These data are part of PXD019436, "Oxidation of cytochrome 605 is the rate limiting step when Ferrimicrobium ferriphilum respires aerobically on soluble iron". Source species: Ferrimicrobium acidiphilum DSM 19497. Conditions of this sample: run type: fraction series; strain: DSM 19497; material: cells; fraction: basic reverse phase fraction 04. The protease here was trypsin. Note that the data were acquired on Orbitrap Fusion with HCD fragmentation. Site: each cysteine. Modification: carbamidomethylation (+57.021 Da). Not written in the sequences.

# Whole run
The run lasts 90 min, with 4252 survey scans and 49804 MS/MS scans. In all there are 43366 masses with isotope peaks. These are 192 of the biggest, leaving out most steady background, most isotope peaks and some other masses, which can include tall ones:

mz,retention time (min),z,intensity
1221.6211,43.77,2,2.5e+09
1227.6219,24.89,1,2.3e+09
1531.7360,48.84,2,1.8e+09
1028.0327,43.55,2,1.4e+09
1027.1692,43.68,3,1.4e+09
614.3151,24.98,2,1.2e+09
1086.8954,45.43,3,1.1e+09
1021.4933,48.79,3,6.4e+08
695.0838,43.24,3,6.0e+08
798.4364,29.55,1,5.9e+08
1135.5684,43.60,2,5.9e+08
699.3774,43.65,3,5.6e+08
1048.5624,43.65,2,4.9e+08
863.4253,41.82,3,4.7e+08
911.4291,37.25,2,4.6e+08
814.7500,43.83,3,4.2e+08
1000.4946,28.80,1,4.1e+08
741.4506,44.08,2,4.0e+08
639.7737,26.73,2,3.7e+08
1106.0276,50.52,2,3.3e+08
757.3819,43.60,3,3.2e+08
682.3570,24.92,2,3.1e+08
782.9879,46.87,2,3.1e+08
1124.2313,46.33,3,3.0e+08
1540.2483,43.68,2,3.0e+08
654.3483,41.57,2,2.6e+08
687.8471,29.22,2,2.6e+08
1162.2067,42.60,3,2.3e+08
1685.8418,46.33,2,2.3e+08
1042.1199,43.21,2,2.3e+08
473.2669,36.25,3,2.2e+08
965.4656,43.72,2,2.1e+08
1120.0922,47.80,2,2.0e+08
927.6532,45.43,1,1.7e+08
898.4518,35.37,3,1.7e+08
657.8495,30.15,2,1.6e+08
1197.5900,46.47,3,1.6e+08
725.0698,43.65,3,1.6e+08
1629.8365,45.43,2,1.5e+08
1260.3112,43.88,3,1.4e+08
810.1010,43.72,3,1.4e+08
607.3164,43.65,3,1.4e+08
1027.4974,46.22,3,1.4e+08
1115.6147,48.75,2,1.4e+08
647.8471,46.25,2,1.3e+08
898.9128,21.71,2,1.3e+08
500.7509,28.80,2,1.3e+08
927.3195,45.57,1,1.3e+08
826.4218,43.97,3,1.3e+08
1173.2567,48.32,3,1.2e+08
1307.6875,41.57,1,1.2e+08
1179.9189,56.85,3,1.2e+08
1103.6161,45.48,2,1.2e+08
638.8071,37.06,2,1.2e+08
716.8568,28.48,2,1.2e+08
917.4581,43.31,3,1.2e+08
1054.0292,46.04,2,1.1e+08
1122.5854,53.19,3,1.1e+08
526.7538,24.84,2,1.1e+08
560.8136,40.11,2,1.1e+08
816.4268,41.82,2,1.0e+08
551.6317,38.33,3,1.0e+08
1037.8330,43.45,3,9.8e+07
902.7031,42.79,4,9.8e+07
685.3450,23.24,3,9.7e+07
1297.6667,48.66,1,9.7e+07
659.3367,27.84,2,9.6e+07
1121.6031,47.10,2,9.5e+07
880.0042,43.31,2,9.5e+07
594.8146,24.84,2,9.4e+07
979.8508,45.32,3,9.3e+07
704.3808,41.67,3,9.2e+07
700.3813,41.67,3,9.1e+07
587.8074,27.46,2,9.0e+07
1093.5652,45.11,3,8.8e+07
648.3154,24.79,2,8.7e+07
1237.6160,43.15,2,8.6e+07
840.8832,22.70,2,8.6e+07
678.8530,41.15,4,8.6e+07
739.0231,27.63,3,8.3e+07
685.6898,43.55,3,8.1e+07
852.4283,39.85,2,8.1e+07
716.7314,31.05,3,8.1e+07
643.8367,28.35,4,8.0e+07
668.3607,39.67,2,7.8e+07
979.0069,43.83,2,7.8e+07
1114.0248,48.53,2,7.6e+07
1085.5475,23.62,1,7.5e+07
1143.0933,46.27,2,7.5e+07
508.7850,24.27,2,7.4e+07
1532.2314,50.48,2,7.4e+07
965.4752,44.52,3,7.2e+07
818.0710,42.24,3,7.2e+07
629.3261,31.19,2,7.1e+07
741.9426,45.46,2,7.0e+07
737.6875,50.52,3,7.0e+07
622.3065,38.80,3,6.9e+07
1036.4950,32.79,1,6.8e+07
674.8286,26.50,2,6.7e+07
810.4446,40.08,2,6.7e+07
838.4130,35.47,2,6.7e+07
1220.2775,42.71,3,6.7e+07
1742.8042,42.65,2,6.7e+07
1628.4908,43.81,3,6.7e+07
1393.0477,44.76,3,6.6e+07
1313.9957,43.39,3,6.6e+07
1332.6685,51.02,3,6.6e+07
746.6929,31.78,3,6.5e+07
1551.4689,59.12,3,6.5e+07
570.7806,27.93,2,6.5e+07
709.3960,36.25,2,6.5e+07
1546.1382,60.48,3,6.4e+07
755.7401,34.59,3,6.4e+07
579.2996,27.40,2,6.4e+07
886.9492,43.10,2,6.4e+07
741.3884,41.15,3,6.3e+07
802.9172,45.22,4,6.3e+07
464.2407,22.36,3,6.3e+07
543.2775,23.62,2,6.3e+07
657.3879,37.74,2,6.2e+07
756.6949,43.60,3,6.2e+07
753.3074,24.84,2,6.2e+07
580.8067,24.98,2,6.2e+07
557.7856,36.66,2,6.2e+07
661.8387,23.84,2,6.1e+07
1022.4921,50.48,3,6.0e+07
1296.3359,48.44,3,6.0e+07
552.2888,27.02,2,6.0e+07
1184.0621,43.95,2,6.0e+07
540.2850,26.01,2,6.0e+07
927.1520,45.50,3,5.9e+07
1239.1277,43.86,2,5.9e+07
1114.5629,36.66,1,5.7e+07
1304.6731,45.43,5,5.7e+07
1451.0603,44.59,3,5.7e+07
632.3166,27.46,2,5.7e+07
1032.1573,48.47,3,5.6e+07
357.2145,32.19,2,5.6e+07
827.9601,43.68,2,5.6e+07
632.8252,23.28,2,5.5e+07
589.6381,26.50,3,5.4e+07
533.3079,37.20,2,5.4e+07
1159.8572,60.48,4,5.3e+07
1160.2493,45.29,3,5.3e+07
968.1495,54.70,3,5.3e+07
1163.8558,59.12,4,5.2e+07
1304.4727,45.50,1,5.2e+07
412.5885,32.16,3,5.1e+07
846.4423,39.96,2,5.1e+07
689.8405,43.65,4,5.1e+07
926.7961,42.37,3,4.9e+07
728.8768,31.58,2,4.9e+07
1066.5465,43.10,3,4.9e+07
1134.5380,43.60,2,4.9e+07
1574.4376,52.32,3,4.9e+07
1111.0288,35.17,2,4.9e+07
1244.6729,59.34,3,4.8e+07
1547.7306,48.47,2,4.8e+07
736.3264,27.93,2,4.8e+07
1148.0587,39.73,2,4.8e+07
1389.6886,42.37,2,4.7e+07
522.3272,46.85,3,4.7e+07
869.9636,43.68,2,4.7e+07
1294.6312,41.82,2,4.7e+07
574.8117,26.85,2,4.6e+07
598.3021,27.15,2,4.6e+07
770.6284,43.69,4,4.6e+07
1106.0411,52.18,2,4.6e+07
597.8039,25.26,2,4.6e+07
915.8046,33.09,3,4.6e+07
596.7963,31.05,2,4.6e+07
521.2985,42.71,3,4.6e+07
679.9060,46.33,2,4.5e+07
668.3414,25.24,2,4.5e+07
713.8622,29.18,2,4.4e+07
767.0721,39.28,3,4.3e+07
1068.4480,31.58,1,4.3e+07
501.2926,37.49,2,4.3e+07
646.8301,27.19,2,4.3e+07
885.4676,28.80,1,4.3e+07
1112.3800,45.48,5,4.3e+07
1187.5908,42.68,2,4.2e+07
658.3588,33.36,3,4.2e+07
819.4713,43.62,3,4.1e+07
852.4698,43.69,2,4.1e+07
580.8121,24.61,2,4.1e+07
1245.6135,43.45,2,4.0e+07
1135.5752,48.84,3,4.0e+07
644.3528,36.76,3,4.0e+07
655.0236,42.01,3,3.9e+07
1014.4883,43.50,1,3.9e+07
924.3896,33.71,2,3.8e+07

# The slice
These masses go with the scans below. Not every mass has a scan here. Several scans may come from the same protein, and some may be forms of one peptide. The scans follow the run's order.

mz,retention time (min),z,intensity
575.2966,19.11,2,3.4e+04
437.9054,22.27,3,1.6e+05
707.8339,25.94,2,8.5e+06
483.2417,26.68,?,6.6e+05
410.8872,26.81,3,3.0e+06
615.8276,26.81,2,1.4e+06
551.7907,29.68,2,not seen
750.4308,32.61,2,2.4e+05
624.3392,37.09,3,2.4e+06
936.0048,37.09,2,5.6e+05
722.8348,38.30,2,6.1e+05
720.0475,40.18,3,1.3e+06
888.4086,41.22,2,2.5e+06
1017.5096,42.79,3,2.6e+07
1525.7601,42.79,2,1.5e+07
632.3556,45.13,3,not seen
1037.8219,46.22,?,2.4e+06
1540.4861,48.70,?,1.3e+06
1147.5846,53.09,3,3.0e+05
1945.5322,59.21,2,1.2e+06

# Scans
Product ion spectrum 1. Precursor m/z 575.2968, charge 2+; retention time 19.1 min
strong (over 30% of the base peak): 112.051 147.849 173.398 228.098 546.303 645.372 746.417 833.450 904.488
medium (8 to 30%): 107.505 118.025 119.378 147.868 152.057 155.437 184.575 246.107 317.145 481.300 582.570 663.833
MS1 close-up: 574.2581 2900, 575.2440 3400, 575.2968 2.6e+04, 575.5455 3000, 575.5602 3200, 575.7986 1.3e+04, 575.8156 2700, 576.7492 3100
Best hit: SSAASTVGQVSR
Confidence: 90%
Protein: DUF4232 domain-containing protein (FEAC_03240, A0A0D8FYV9)
Peaks accounted for: 546.303 is y5 | 645.372 is y6 | 746.417 is y7 | 833.450 is y8 | 904.488 is y9 | 246.107 is b3 | 317.145 is b4 | 228.098 is b3-H2O

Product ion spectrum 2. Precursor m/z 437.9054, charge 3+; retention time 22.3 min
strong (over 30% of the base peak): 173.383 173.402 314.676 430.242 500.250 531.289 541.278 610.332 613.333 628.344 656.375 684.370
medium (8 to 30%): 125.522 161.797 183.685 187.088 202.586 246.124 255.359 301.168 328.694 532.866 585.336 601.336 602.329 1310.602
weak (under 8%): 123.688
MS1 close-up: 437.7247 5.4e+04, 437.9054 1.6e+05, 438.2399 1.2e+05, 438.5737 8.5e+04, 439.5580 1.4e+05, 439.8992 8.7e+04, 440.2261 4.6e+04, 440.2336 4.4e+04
Best hit: ERDVLAPTGTPR
Confidence: 90%
Protein: Transketolase (tkt3, A0A0D8FUT9)
Peaks accounted for: 430.242 is y4 | 531.289 is y5 | 628.344 is y6 | 314.676 is y6++ | 500.250 is b4 | 613.333 is b5 | 684.370 is b6 | 610.332 is y6-H2O | 585.336 is a5 | 656.375 is a6

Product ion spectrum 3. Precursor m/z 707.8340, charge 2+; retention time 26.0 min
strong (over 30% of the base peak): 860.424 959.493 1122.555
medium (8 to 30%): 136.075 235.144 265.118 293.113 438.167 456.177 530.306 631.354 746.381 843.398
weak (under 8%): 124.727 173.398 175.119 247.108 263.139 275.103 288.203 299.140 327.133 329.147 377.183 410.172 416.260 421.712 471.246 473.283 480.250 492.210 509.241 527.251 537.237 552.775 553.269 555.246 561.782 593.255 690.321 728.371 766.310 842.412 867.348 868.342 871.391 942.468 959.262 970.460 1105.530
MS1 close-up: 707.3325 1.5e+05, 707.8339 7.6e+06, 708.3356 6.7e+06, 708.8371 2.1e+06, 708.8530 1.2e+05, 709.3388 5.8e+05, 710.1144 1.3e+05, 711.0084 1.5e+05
Best hit: EYYVNDTGGQIR
Confidence: 99%
Protein: Arginine--tRNA ligase (argS, A0A0D8FYN6)
Peaks accounted for: 175.119 is y1 | 288.203 is y2 | 416.260 is y3 | 473.283 is y4 | 530.306 is y5 | 631.354 is y6 | 746.381 is y7 | 860.424 is y8 | 959.493 is y9 | 480.250 is y9++ | 1122.555 is y10 | 561.782 is y10++ | 293.113 is b2 | 456.177 is b3 | 555.246 is b4 | 728.371 is y7-H2O | 842.412 is y8-H2O | 843.398 is y8-NH3 | 421.712 is y8-H2O++ | 942.468 is y9-NH3 | 471.246 is y9-H2O++ | 1105.530 is y10-NH3 | 552.775 is y10-H2O++ | 553.269 is y10-NH3++ | 275.103 is b2-H2O | 438.167 is b3-H2O | 537.237 is b4-H2O | 766.310 is b6-H2O | 867.348 is b7-H2O | 868.342 is b7-NH3 | 265.118 is a2 | 527.251 is a4 | 235.144 is YV-CO internal | 263.139 is YV internal | 299.140 is YY-CO internal | 327.133 is YY internal | 329.147 is VND internal | 377.183 is YVN internal | 492.210 is YVND internal | 136.075 is imm. Y

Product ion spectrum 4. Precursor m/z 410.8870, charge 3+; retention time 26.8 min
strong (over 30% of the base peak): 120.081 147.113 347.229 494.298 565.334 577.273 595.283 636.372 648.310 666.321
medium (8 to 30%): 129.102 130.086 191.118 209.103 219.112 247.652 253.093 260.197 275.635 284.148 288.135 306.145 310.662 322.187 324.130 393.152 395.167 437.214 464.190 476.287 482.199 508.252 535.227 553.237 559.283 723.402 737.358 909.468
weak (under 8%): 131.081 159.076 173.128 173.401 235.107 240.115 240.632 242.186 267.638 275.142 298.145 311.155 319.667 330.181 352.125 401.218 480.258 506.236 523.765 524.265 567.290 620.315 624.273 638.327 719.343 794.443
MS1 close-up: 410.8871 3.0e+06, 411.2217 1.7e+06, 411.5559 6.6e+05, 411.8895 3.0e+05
Best hit: LAHDASAAFSLK
Confidence: 99%
Protein: DUF4232 domain-containing protein (FEAC_03240, A0A0D8FYV9)
Peaks accounted for: 147.113 is y1 | 260.197 is y2 | 347.229 is y3 | 494.298 is y4 | 247.652 is y4++ | 565.334 is y5 | 636.372 is y6 | 723.402 is y7 | 794.443 is y8 | 909.468 is y9 | 523.765 is y10++ | 559.283 is y11++ | 322.187 is b3 | 437.214 is b4 | 219.112 is b4++ | 508.252 is b5 | 595.283 is b6 | 298.145 is b6++ | 666.321 is b7 | 737.358 is b8 | 129.102 is y1-H2O | 130.086 is y1-NH3 | 242.186 is y2-H2O | 476.287 is y4-H2O | 577.273 is b6-H2O | 648.310 is b7-H2O | 719.343 is b8-H2O | 480.258 is a5 | 567.290 is a6 | 638.327 is a7 | 131.081 is AS-CO internal | 159.076 is AS internal | 209.103 is AH internal | 235.107 is FS internal | 253.093 is HD internal | 288.135 is AFS-H2O internal | 306.145 is AFS internal | 324.130 is AHD internal | 395.167 is AHDA internal | 120.081 is imm. F | 524.265 is y10++ iso1

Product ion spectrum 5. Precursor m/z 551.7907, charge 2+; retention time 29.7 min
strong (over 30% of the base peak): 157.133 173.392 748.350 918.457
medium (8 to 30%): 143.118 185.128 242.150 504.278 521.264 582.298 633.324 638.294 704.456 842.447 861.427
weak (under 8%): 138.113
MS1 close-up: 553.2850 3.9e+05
Best hit: ALGIDESRLE
Confidence: 99%
Protein: Arginine--tRNA ligase (argS, A0A0D8FYN6)
Peaks accounted for: 504.278 is y4 | 633.324 is y5 | 748.350 is y6 | 861.427 is y7 | 918.457 is y8 | 185.128 is b2 | 242.150 is b3 | 842.447 is b8 | 157.133 is a2

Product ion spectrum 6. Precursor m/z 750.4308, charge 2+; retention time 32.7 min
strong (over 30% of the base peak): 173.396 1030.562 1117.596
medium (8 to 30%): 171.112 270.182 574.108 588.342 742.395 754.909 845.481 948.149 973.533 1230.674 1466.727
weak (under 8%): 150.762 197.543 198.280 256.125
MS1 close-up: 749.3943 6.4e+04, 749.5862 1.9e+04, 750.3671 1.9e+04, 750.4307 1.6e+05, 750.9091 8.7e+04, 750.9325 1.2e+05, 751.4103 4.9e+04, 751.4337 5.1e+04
Best hit: VAVISGGASGLGLATAR
Confidence: 99%
Protein: 3-oxoacyl-[acyl-carrier-protein] reductase FabG (fabG1, A0A0D8FXX1)
Peaks accounted for: 588.342 is y6 | 845.481 is y9 | 973.533 is y11 | 1030.562 is y12 | 1117.596 is y13 | 1230.674 is y14 | 171.112 is b2 | 270.182 is b3 | 742.395 is b9

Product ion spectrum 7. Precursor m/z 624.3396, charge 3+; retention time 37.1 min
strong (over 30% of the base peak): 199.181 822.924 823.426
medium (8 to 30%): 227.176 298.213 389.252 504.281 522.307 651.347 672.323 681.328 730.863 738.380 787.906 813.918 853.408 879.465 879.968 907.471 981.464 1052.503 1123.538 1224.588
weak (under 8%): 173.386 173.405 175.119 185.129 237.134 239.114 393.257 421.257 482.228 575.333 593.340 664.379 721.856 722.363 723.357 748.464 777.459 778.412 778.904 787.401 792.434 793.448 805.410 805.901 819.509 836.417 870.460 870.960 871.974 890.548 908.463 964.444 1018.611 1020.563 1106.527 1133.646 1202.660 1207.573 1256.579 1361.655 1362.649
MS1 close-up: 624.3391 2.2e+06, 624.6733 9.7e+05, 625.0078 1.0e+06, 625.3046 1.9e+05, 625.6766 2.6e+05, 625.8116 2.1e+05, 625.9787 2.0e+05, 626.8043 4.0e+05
Best hit: LLALVHTAAQDSFDTLR
Confidence: 99%
Protein: Arginine--tRNA ligase (argS, A0A0D8FYN6)
Peaks accounted for: 175.119 is y1 | 389.252 is y3 | 504.281 is y4 | 651.347 is y5 | 738.380 is y6 | 853.408 is y7 | 981.464 is y8 | 1052.503 is y9 | 1123.538 is y10 | 1224.588 is y11 | 1361.655 is y12 | 681.328 is y12++ | 730.863 is y13++ | 787.401 is y14++ | 822.924 is y15++ | 879.465 is y16++ | 227.176 is b2 | 298.213 is b3 | 819.509 is b8 | 890.548 is b9 | 1018.611 is b10 | 964.444 is y8-NH3 | 482.228 is y8-H2O++ | 1207.573 is y11-NH3 | 672.323 is y12-H2O++ | 721.856 is y13-H2O++ | 813.918 is y15-H2O++ | 870.460 is y16-H2O++ | 870.960 is y16-NH3++ | 1202.660 is b12-H2O | 199.181 is a2 | 185.129 is LA internal | 237.134 is VH internal | 239.114 is HT internal | 421.257 is ALVH internal | 722.363 is y13-H2O++ iso1 | 787.906 is y14++ iso1 | 823.426 is y15++ iso1 | 879.968 is y16++ iso1 | 1362.649 is y12 iso1

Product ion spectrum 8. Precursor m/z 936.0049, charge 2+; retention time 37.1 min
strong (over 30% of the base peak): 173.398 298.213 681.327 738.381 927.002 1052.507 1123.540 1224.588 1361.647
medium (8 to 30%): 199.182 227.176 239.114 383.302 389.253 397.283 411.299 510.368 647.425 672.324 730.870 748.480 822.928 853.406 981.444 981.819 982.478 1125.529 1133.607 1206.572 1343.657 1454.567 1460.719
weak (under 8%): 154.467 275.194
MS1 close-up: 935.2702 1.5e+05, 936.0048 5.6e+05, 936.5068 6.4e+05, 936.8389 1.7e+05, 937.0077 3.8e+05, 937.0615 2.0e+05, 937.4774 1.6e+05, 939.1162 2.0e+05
Same neutral mass as scan 7, at another charge and at about the same time. Recurring here: scan 7's y7, y9, y10, y11, y12, y12++, y13++ and y15++.
Best hit: LLALVHTAAQDSFDTLR
Confidence: 99%
Protein: Arginine--tRNA ligase (argS, A0A0D8FYN6)
Peaks accounted for: 389.253 is y3 | 738.381 is y6 | 853.406 is y7 | 1052.507 is y9 | 1123.540 is y10 | 1224.588 is y11 | 1361.647 is y12 | 681.327 is y12++ | 1460.719 is y13 | 730.870 is y13++ | 822.928 is y15++ | 227.176 is b2 | 298.213 is b3 | 411.299 is b4 | 510.368 is b5 | 647.425 is b6 | 748.480 is b7 | 1206.572 is y11-H2O | 672.324 is y12-H2O++ | 199.182 is a2 | 383.302 is a4 | 927.002 is precursor-H2O++ | 239.114 is HT internal | 397.283 is LALV internal

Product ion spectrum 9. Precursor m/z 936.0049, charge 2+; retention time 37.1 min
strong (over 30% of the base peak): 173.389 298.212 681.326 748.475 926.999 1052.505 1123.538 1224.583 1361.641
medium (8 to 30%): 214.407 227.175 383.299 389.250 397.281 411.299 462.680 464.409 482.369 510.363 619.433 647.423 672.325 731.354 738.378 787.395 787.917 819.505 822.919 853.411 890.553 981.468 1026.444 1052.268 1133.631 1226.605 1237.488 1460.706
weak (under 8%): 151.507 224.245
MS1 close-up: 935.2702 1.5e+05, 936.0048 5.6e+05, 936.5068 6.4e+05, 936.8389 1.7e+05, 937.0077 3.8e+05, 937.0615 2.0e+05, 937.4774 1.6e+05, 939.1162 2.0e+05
The same precursor as scan 8 and at about the same time. Recurring here: that scan's y7, y9, y10, y11, y12, y12++, y13 and y15++.
Best hit: LLALVHTAAQDSFDTLR
Confidence: 99%
Protein: Arginine--tRNA ligase (argS, A0A0D8FYN6)
Peaks accounted for: 389.250 is y3 | 738.378 is y6 | 853.411 is y7 | 981.468 is y8 | 1052.505 is y9 | 1123.538 is y10 | 1224.583 is y11 | 1361.641 is y12 | 681.326 is y12++ | 1460.706 is y13 | 787.395 is y14++ | 822.919 is y15++ | 227.175 is b2 | 298.212 is b3 | 411.299 is b4 | 510.363 is b5 | 647.423 is b6 | 748.475 is b7 | 819.505 is b8 | 890.553 is b9 | 1133.631 is b11 | 672.325 is y12-H2O++ | 383.299 is a4 | 482.369 is a5 | 619.433 is a6 | 926.999 is precursor-H2O++ | 397.281 is LALV internal

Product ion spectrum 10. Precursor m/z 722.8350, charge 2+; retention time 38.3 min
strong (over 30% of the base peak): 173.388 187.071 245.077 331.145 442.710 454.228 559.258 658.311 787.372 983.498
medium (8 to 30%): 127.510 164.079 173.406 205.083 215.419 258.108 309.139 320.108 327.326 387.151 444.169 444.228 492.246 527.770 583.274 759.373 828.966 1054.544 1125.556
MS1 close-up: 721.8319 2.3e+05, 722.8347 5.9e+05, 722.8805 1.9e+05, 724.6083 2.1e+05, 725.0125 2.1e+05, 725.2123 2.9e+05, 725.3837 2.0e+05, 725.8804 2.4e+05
Best hit: CGILN(deam)VEPVAADQ(deam)G
Confidence: 99%
Protein: DUF4232 domain-containing protein (FEAC_03240, A0A0D8FYV9)
Peaks accounted for: 205.083 is y2 | 320.108 is y3 | 331.145 is b3 | 444.228 is b4 | 559.258 is b5 | 658.311 is b6 | 787.372 is b7 | 983.498 is b9 | 1054.544 is b10 | 1125.556 is b11 | 187.071 is y2-H2O | 444.169 is y5-H2O | 759.373 is a7 | 245.077 is DQ(deam) internal | 258.108 is AAD internal | 387.151 is AADQ(deam) internal | 583.274 is PVAADQ(deam) internal

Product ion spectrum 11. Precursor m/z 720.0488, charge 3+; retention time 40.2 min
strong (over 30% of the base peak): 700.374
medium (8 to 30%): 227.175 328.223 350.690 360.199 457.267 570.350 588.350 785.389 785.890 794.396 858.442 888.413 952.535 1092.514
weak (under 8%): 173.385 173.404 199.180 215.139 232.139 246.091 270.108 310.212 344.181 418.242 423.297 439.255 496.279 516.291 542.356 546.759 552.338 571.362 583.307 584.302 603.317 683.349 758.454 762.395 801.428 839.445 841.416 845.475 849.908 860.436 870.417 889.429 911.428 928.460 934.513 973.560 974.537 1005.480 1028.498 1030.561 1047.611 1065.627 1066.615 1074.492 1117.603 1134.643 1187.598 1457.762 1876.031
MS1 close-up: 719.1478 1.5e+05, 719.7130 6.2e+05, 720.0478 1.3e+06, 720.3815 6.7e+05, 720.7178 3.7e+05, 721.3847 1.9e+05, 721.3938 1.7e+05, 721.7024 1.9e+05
Best hit: ILTLEPGDLLSM(ox)GTPSGVGAGR isolated at M+1
Confidence: 90%
Protein: Ureidoglycolate lyase (FEAC_00460, A0A0D8FY25)
Peaks accounted for: 232.139 is y2 | 360.199 is y4 | 516.291 is y6 | 603.317 is y7 | 700.374 is y8 | 350.690 is y8++ | 801.428 is y9 | 858.442 is y10 | 1005.480 is y11 | 1092.514 is y12 | 546.759 is y12++ | 794.396 is y17++ | 227.175 is b2 | 328.223 is b3 | 570.350 is b5 | 839.445 is b8 | 952.535 is b9 | 1065.627 is b10 | 1457.762 is b14 | 683.349 is y8-NH3 | 841.416 is y10-NH3 | 1074.492 is y12-H2O | 1187.598 is y13-H2O | 762.395 is y17-CH4SO++ | 785.389 is y17-H2O++ | 785.890 is y17-NH3++ | 849.908 is y18-H2O++ | 310.212 is b3-H2O | 423.297 is b4-H2O | 552.338 is b5-H2O | 934.513 is b9-H2O | 1047.611 is b10-H2O | 1134.643 is b11-H2O | 199.180 is a2 | 542.356 is a5 | 215.139 is LT internal | 270.108 is PGD internal | 344.181 is TLE internal | 457.267 is LTLE internal | 496.279 is PGDLL internal | 583.307 is PGDLLS internal

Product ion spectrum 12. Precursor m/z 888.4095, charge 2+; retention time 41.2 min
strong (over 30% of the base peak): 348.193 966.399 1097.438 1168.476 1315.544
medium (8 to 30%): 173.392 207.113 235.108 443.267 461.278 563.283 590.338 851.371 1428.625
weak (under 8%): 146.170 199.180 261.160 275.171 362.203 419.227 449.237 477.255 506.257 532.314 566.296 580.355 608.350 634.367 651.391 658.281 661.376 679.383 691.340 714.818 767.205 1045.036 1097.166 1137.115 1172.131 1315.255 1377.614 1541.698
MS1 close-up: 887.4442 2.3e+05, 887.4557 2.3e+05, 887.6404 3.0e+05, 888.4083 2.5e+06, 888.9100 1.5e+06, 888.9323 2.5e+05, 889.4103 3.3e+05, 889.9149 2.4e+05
Best hit: SFLLFAMDCQGGSSGAK
Confidence: 99%
Protein: DUF4232 domain-containing protein (FEAC_09000, A0A0D8FWI2)
Peaks accounted for: 275.171 is y3 | 362.203 is y4 | 449.237 is y5 | 506.257 is y6 | 563.283 is y7 | 691.340 is y8 | 851.371 is y9 | 966.399 is y10 | 1097.438 is y11 | 1168.476 is y12 | 1315.544 is y13 | 658.281 is y13++ | 1428.625 is y14 | 714.818 is y14++ | 235.108 is b2 | 348.193 is b3 | 461.278 is b4 | 608.350 is b5 | 679.383 is b6 | 443.267 is b4-H2O | 590.338 is b5-H2O | 661.376 is b6-H2O | 207.113 is a2 | 580.355 is a5 | 651.391 is a6 | 261.160 is FL internal

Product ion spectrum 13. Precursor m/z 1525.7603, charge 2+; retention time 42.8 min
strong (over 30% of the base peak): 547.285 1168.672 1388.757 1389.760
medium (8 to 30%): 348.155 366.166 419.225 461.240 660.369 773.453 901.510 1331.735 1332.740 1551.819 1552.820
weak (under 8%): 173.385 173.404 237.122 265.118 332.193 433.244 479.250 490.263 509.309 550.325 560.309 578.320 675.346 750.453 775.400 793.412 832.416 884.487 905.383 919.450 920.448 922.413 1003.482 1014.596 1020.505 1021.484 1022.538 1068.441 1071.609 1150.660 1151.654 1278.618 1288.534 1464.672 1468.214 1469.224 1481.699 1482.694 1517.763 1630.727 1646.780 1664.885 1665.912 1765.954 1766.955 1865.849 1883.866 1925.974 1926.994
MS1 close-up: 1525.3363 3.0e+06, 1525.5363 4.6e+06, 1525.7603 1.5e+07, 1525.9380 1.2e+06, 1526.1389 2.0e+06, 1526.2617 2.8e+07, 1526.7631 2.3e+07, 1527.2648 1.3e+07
Best hit: TYTLVNTGSTSCTLYGYPGLQLLGASGQK
Confidence: 99%
Protein: DUF4232 domain-containing protein (FEAC_03240, A0A0D8FYV9)
Peaks accounted for: 332.193 is y3 | 419.225 is y4 | 490.263 is y5 | 547.285 is y6 | 660.369 is y7 | 773.453 is y8 | 901.510 is y9 | 1014.596 is y10 | 1071.609 is y11 | 1168.672 is y12 | 1331.735 is y13 | 1388.757 is y14 | 1551.819 is y15 | 1765.954 is y17 | 1925.974 is y18 | 265.118 is b2 | 366.166 is b3 | 479.250 is b4 | 578.320 is b5 | 793.412 is b7 | 884.487 is y9-NH3 | 1150.660 is y12-H2O | 1151.654 is y12-NH3 | 348.155 is b3-H2O | 461.240 is b4-H2O | 560.309 is b5-H2O | 775.400 is b7-H2O | 832.416 is b8-H2O | 919.450 is b9-H2O | 1020.505 is b10-H2O | 1021.484 is b10-NH3 | 1481.699 is b14-H2O | 1482.694 is b14-NH3 | 237.122 is a2 | 550.325 is a5 | 509.309 is PGLQL internal | 1332.740 is y13 iso1 | 1389.760 is y14 iso1 | 1552.820 is y15 iso1 | 1766.955 is y17 iso1 | 1926.994 is y18 iso1

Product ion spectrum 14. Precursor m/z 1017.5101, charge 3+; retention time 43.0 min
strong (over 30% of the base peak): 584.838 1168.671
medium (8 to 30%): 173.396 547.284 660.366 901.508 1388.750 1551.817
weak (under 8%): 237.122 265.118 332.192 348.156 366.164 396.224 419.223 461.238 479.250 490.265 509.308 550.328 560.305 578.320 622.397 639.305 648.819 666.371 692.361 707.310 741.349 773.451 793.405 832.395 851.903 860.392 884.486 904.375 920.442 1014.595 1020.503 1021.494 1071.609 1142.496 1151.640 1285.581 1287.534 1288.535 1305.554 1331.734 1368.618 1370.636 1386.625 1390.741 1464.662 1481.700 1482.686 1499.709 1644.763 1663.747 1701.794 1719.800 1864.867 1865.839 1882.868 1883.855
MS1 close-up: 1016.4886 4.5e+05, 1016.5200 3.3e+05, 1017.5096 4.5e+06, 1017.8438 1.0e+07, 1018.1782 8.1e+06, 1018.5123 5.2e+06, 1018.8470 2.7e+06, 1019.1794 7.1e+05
The same neutral mass as scan 13, at another charge and at about the same time. Recurring here: that scan's y8, y9, y10, y11, y12, y13, y14 and y15.
Best hit: TYTLVNTGSTSCTLYGYPGLQLLGASGQK
Confidence: 99%
Protein: DUF4232 domain-containing protein (FEAC_03240, A0A0D8FYV9)
Peaks accounted for: 332.192 is y3 | 419.223 is y4 | 490.265 is y5 | 547.284 is y6 | 660.366 is y7 | 773.451 is y8 | 901.508 is y9 | 1014.595 is y10 | 1071.609 is y11 | 1168.671 is y12 | 584.838 is y12++ | 1331.734 is y13 | 666.371 is y13++ | 1388.750 is y14 | 1551.817 is y15 | 265.118 is b2 | 366.164 is b3 | 479.250 is b4 | 578.320 is b5 | 692.361 is b6 | 793.405 is b7 | 1285.581 is b12 | 1386.625 is b13 | 1499.709 is b14 | 1719.800 is b16 | 1882.868 is b17 | 884.486 is y9-NH3 | 1151.640 is y12-NH3 | 348.156 is b3-H2O | 461.238 is b4-H2O | 560.305 is b5-H2O | 920.442 is b9-NH3 | 1020.503 is b10-H2O | 1021.494 is b10-NH3 | 1368.618 is b13-H2O | 1481.700 is b14-H2O | 1482.686 is b14-NH3 | 1644.763 is b15-H2O | 1701.794 is b16-H2O | 1864.867 is b17-H2O | 1865.839 is b17-NH3 | 237.122 is a2 | 550.328 is a5 | 396.224 is PGLQ internal | 509.308 is PGLQL internal

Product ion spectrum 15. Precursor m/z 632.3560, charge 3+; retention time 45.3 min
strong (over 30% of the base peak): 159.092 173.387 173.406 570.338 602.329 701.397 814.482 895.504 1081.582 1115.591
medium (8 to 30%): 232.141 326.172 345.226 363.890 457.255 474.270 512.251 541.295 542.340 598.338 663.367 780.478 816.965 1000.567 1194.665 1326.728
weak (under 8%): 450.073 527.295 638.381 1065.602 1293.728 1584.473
Best hit: RAGTAIPLDWLVQELGR
Confidence: 99%
Protein: Arginine--tRNA ligase (argS, A0A0D8FYN6)
Peaks accounted for: 232.141 is y2 | 345.226 is y3 | 474.270 is y4 | 602.329 is y5 | 701.397 is y6 | 814.482 is y7 | 1000.567 is y8 | 1115.591 is y9 | 663.367 is y11++ | 457.255 is b5 | 570.338 is b6 | 780.478 is b8 | 895.504 is b9 | 1081.582 is b10 | 541.295 is b10++ | 1194.665 is b11 | 1293.728 is b12 | 542.340 is a6 | 326.172 is PLD internal | 512.251 is PLDW internal | 159.092 is imm. W

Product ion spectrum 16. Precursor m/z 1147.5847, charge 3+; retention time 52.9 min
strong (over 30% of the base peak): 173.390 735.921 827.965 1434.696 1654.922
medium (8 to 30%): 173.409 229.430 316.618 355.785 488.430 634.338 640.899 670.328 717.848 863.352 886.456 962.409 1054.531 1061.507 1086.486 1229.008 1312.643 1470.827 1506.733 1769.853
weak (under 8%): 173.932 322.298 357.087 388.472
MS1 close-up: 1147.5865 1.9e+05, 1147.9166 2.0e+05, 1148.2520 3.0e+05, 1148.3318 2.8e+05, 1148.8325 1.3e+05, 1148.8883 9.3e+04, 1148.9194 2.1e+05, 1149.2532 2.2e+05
Best hit: SAPACSADNLVATVQDSVPSPPDGASLFALITLR
Confidence: 60%
Alternative assignments: none of these, 40%
Protein: DUF4232 domain-containing protein (FEAC_09000, A0A0D8FWI2), if the peptide is right
Peaks accounted for: 1470.827 is y14 | 735.921 is y14++ | 1654.922 is y16 | 827.965 is y16++ | 1086.486 is b11

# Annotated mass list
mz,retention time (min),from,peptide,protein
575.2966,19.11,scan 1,SSAASTVGQVSR,DUF4232 domain-containing protein (A0A0D8FYV9)
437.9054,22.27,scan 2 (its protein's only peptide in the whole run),ERDVLAPTGTPR,tkt3 (rests on one peptide)
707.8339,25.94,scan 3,EYYVNDTGGQIR,argS
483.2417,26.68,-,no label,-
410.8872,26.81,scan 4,LAHDASAAFSLK,DUF4232 domain-containing protein (A0A0D8FYV9)
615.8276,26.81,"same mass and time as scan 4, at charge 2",LAHDASAAFSLK,DUF4232 domain-containing protein (A0A0D8FYV9)
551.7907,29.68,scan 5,ALGIDESRLE,argS
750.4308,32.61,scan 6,VAVISGGASGLGLATAR,fabG1
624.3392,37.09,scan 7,LLALVHTAAQDSFDTLR,argS
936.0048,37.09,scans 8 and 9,LLALVHTAAQDSFDTLR,argS
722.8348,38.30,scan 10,CGILN(deam)VEPVAADQ(deam)G,DUF4232 domain-containing protein (A0A0D8FYV9)
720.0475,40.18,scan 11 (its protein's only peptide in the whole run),ILTLEPGDLLSM(ox)GTPSGVGAGR isolated at M+1,Ureidoglycolate lyase (A0A0D8FY25) (rests on one peptide)
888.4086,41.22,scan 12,SFLLFAMDCQGGSSGAK,DUF4232 domain-containing protein (A0A0D8FWI2)
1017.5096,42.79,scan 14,TYTLVNTGSTSCTLYGYPGLQLLGASGQK,DUF4232 domain-containing protein (A0A0D8FYV9)
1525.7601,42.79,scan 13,TYTLVNTGSTSCTLYGYPGLQLLGASGQK,DUF4232 domain-containing protein (A0A0D8FYV9)
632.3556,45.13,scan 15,RAGTAIPLDWLVQELGR,argS
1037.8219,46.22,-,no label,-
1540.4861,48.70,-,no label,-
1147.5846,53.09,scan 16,SAPACSADNLVATVQDSVPSPPDGASLFALITLR (uncertain),"DUF4232 domain-containing protein (A0A0D8FWI2), if the peptide is right"
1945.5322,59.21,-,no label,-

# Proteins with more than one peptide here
- Scans 1, 4, 10, 13 and 14: 4 peptides of DUF4232 domain-containing protein (FEAC_03240, A0A0D8FYV9). These scans cover residues 59-70, 93-121, 138-149 and 199-212 of its 212 residues.
- Scans 3, 5, 7, 8, 9 and 15: 4 peptides of Arginine--tRNA ligase (argS, A0A0D8FYN6). These scans cover residues 7-23, 164-175, 339-348 and 369-385 of its 540 residues.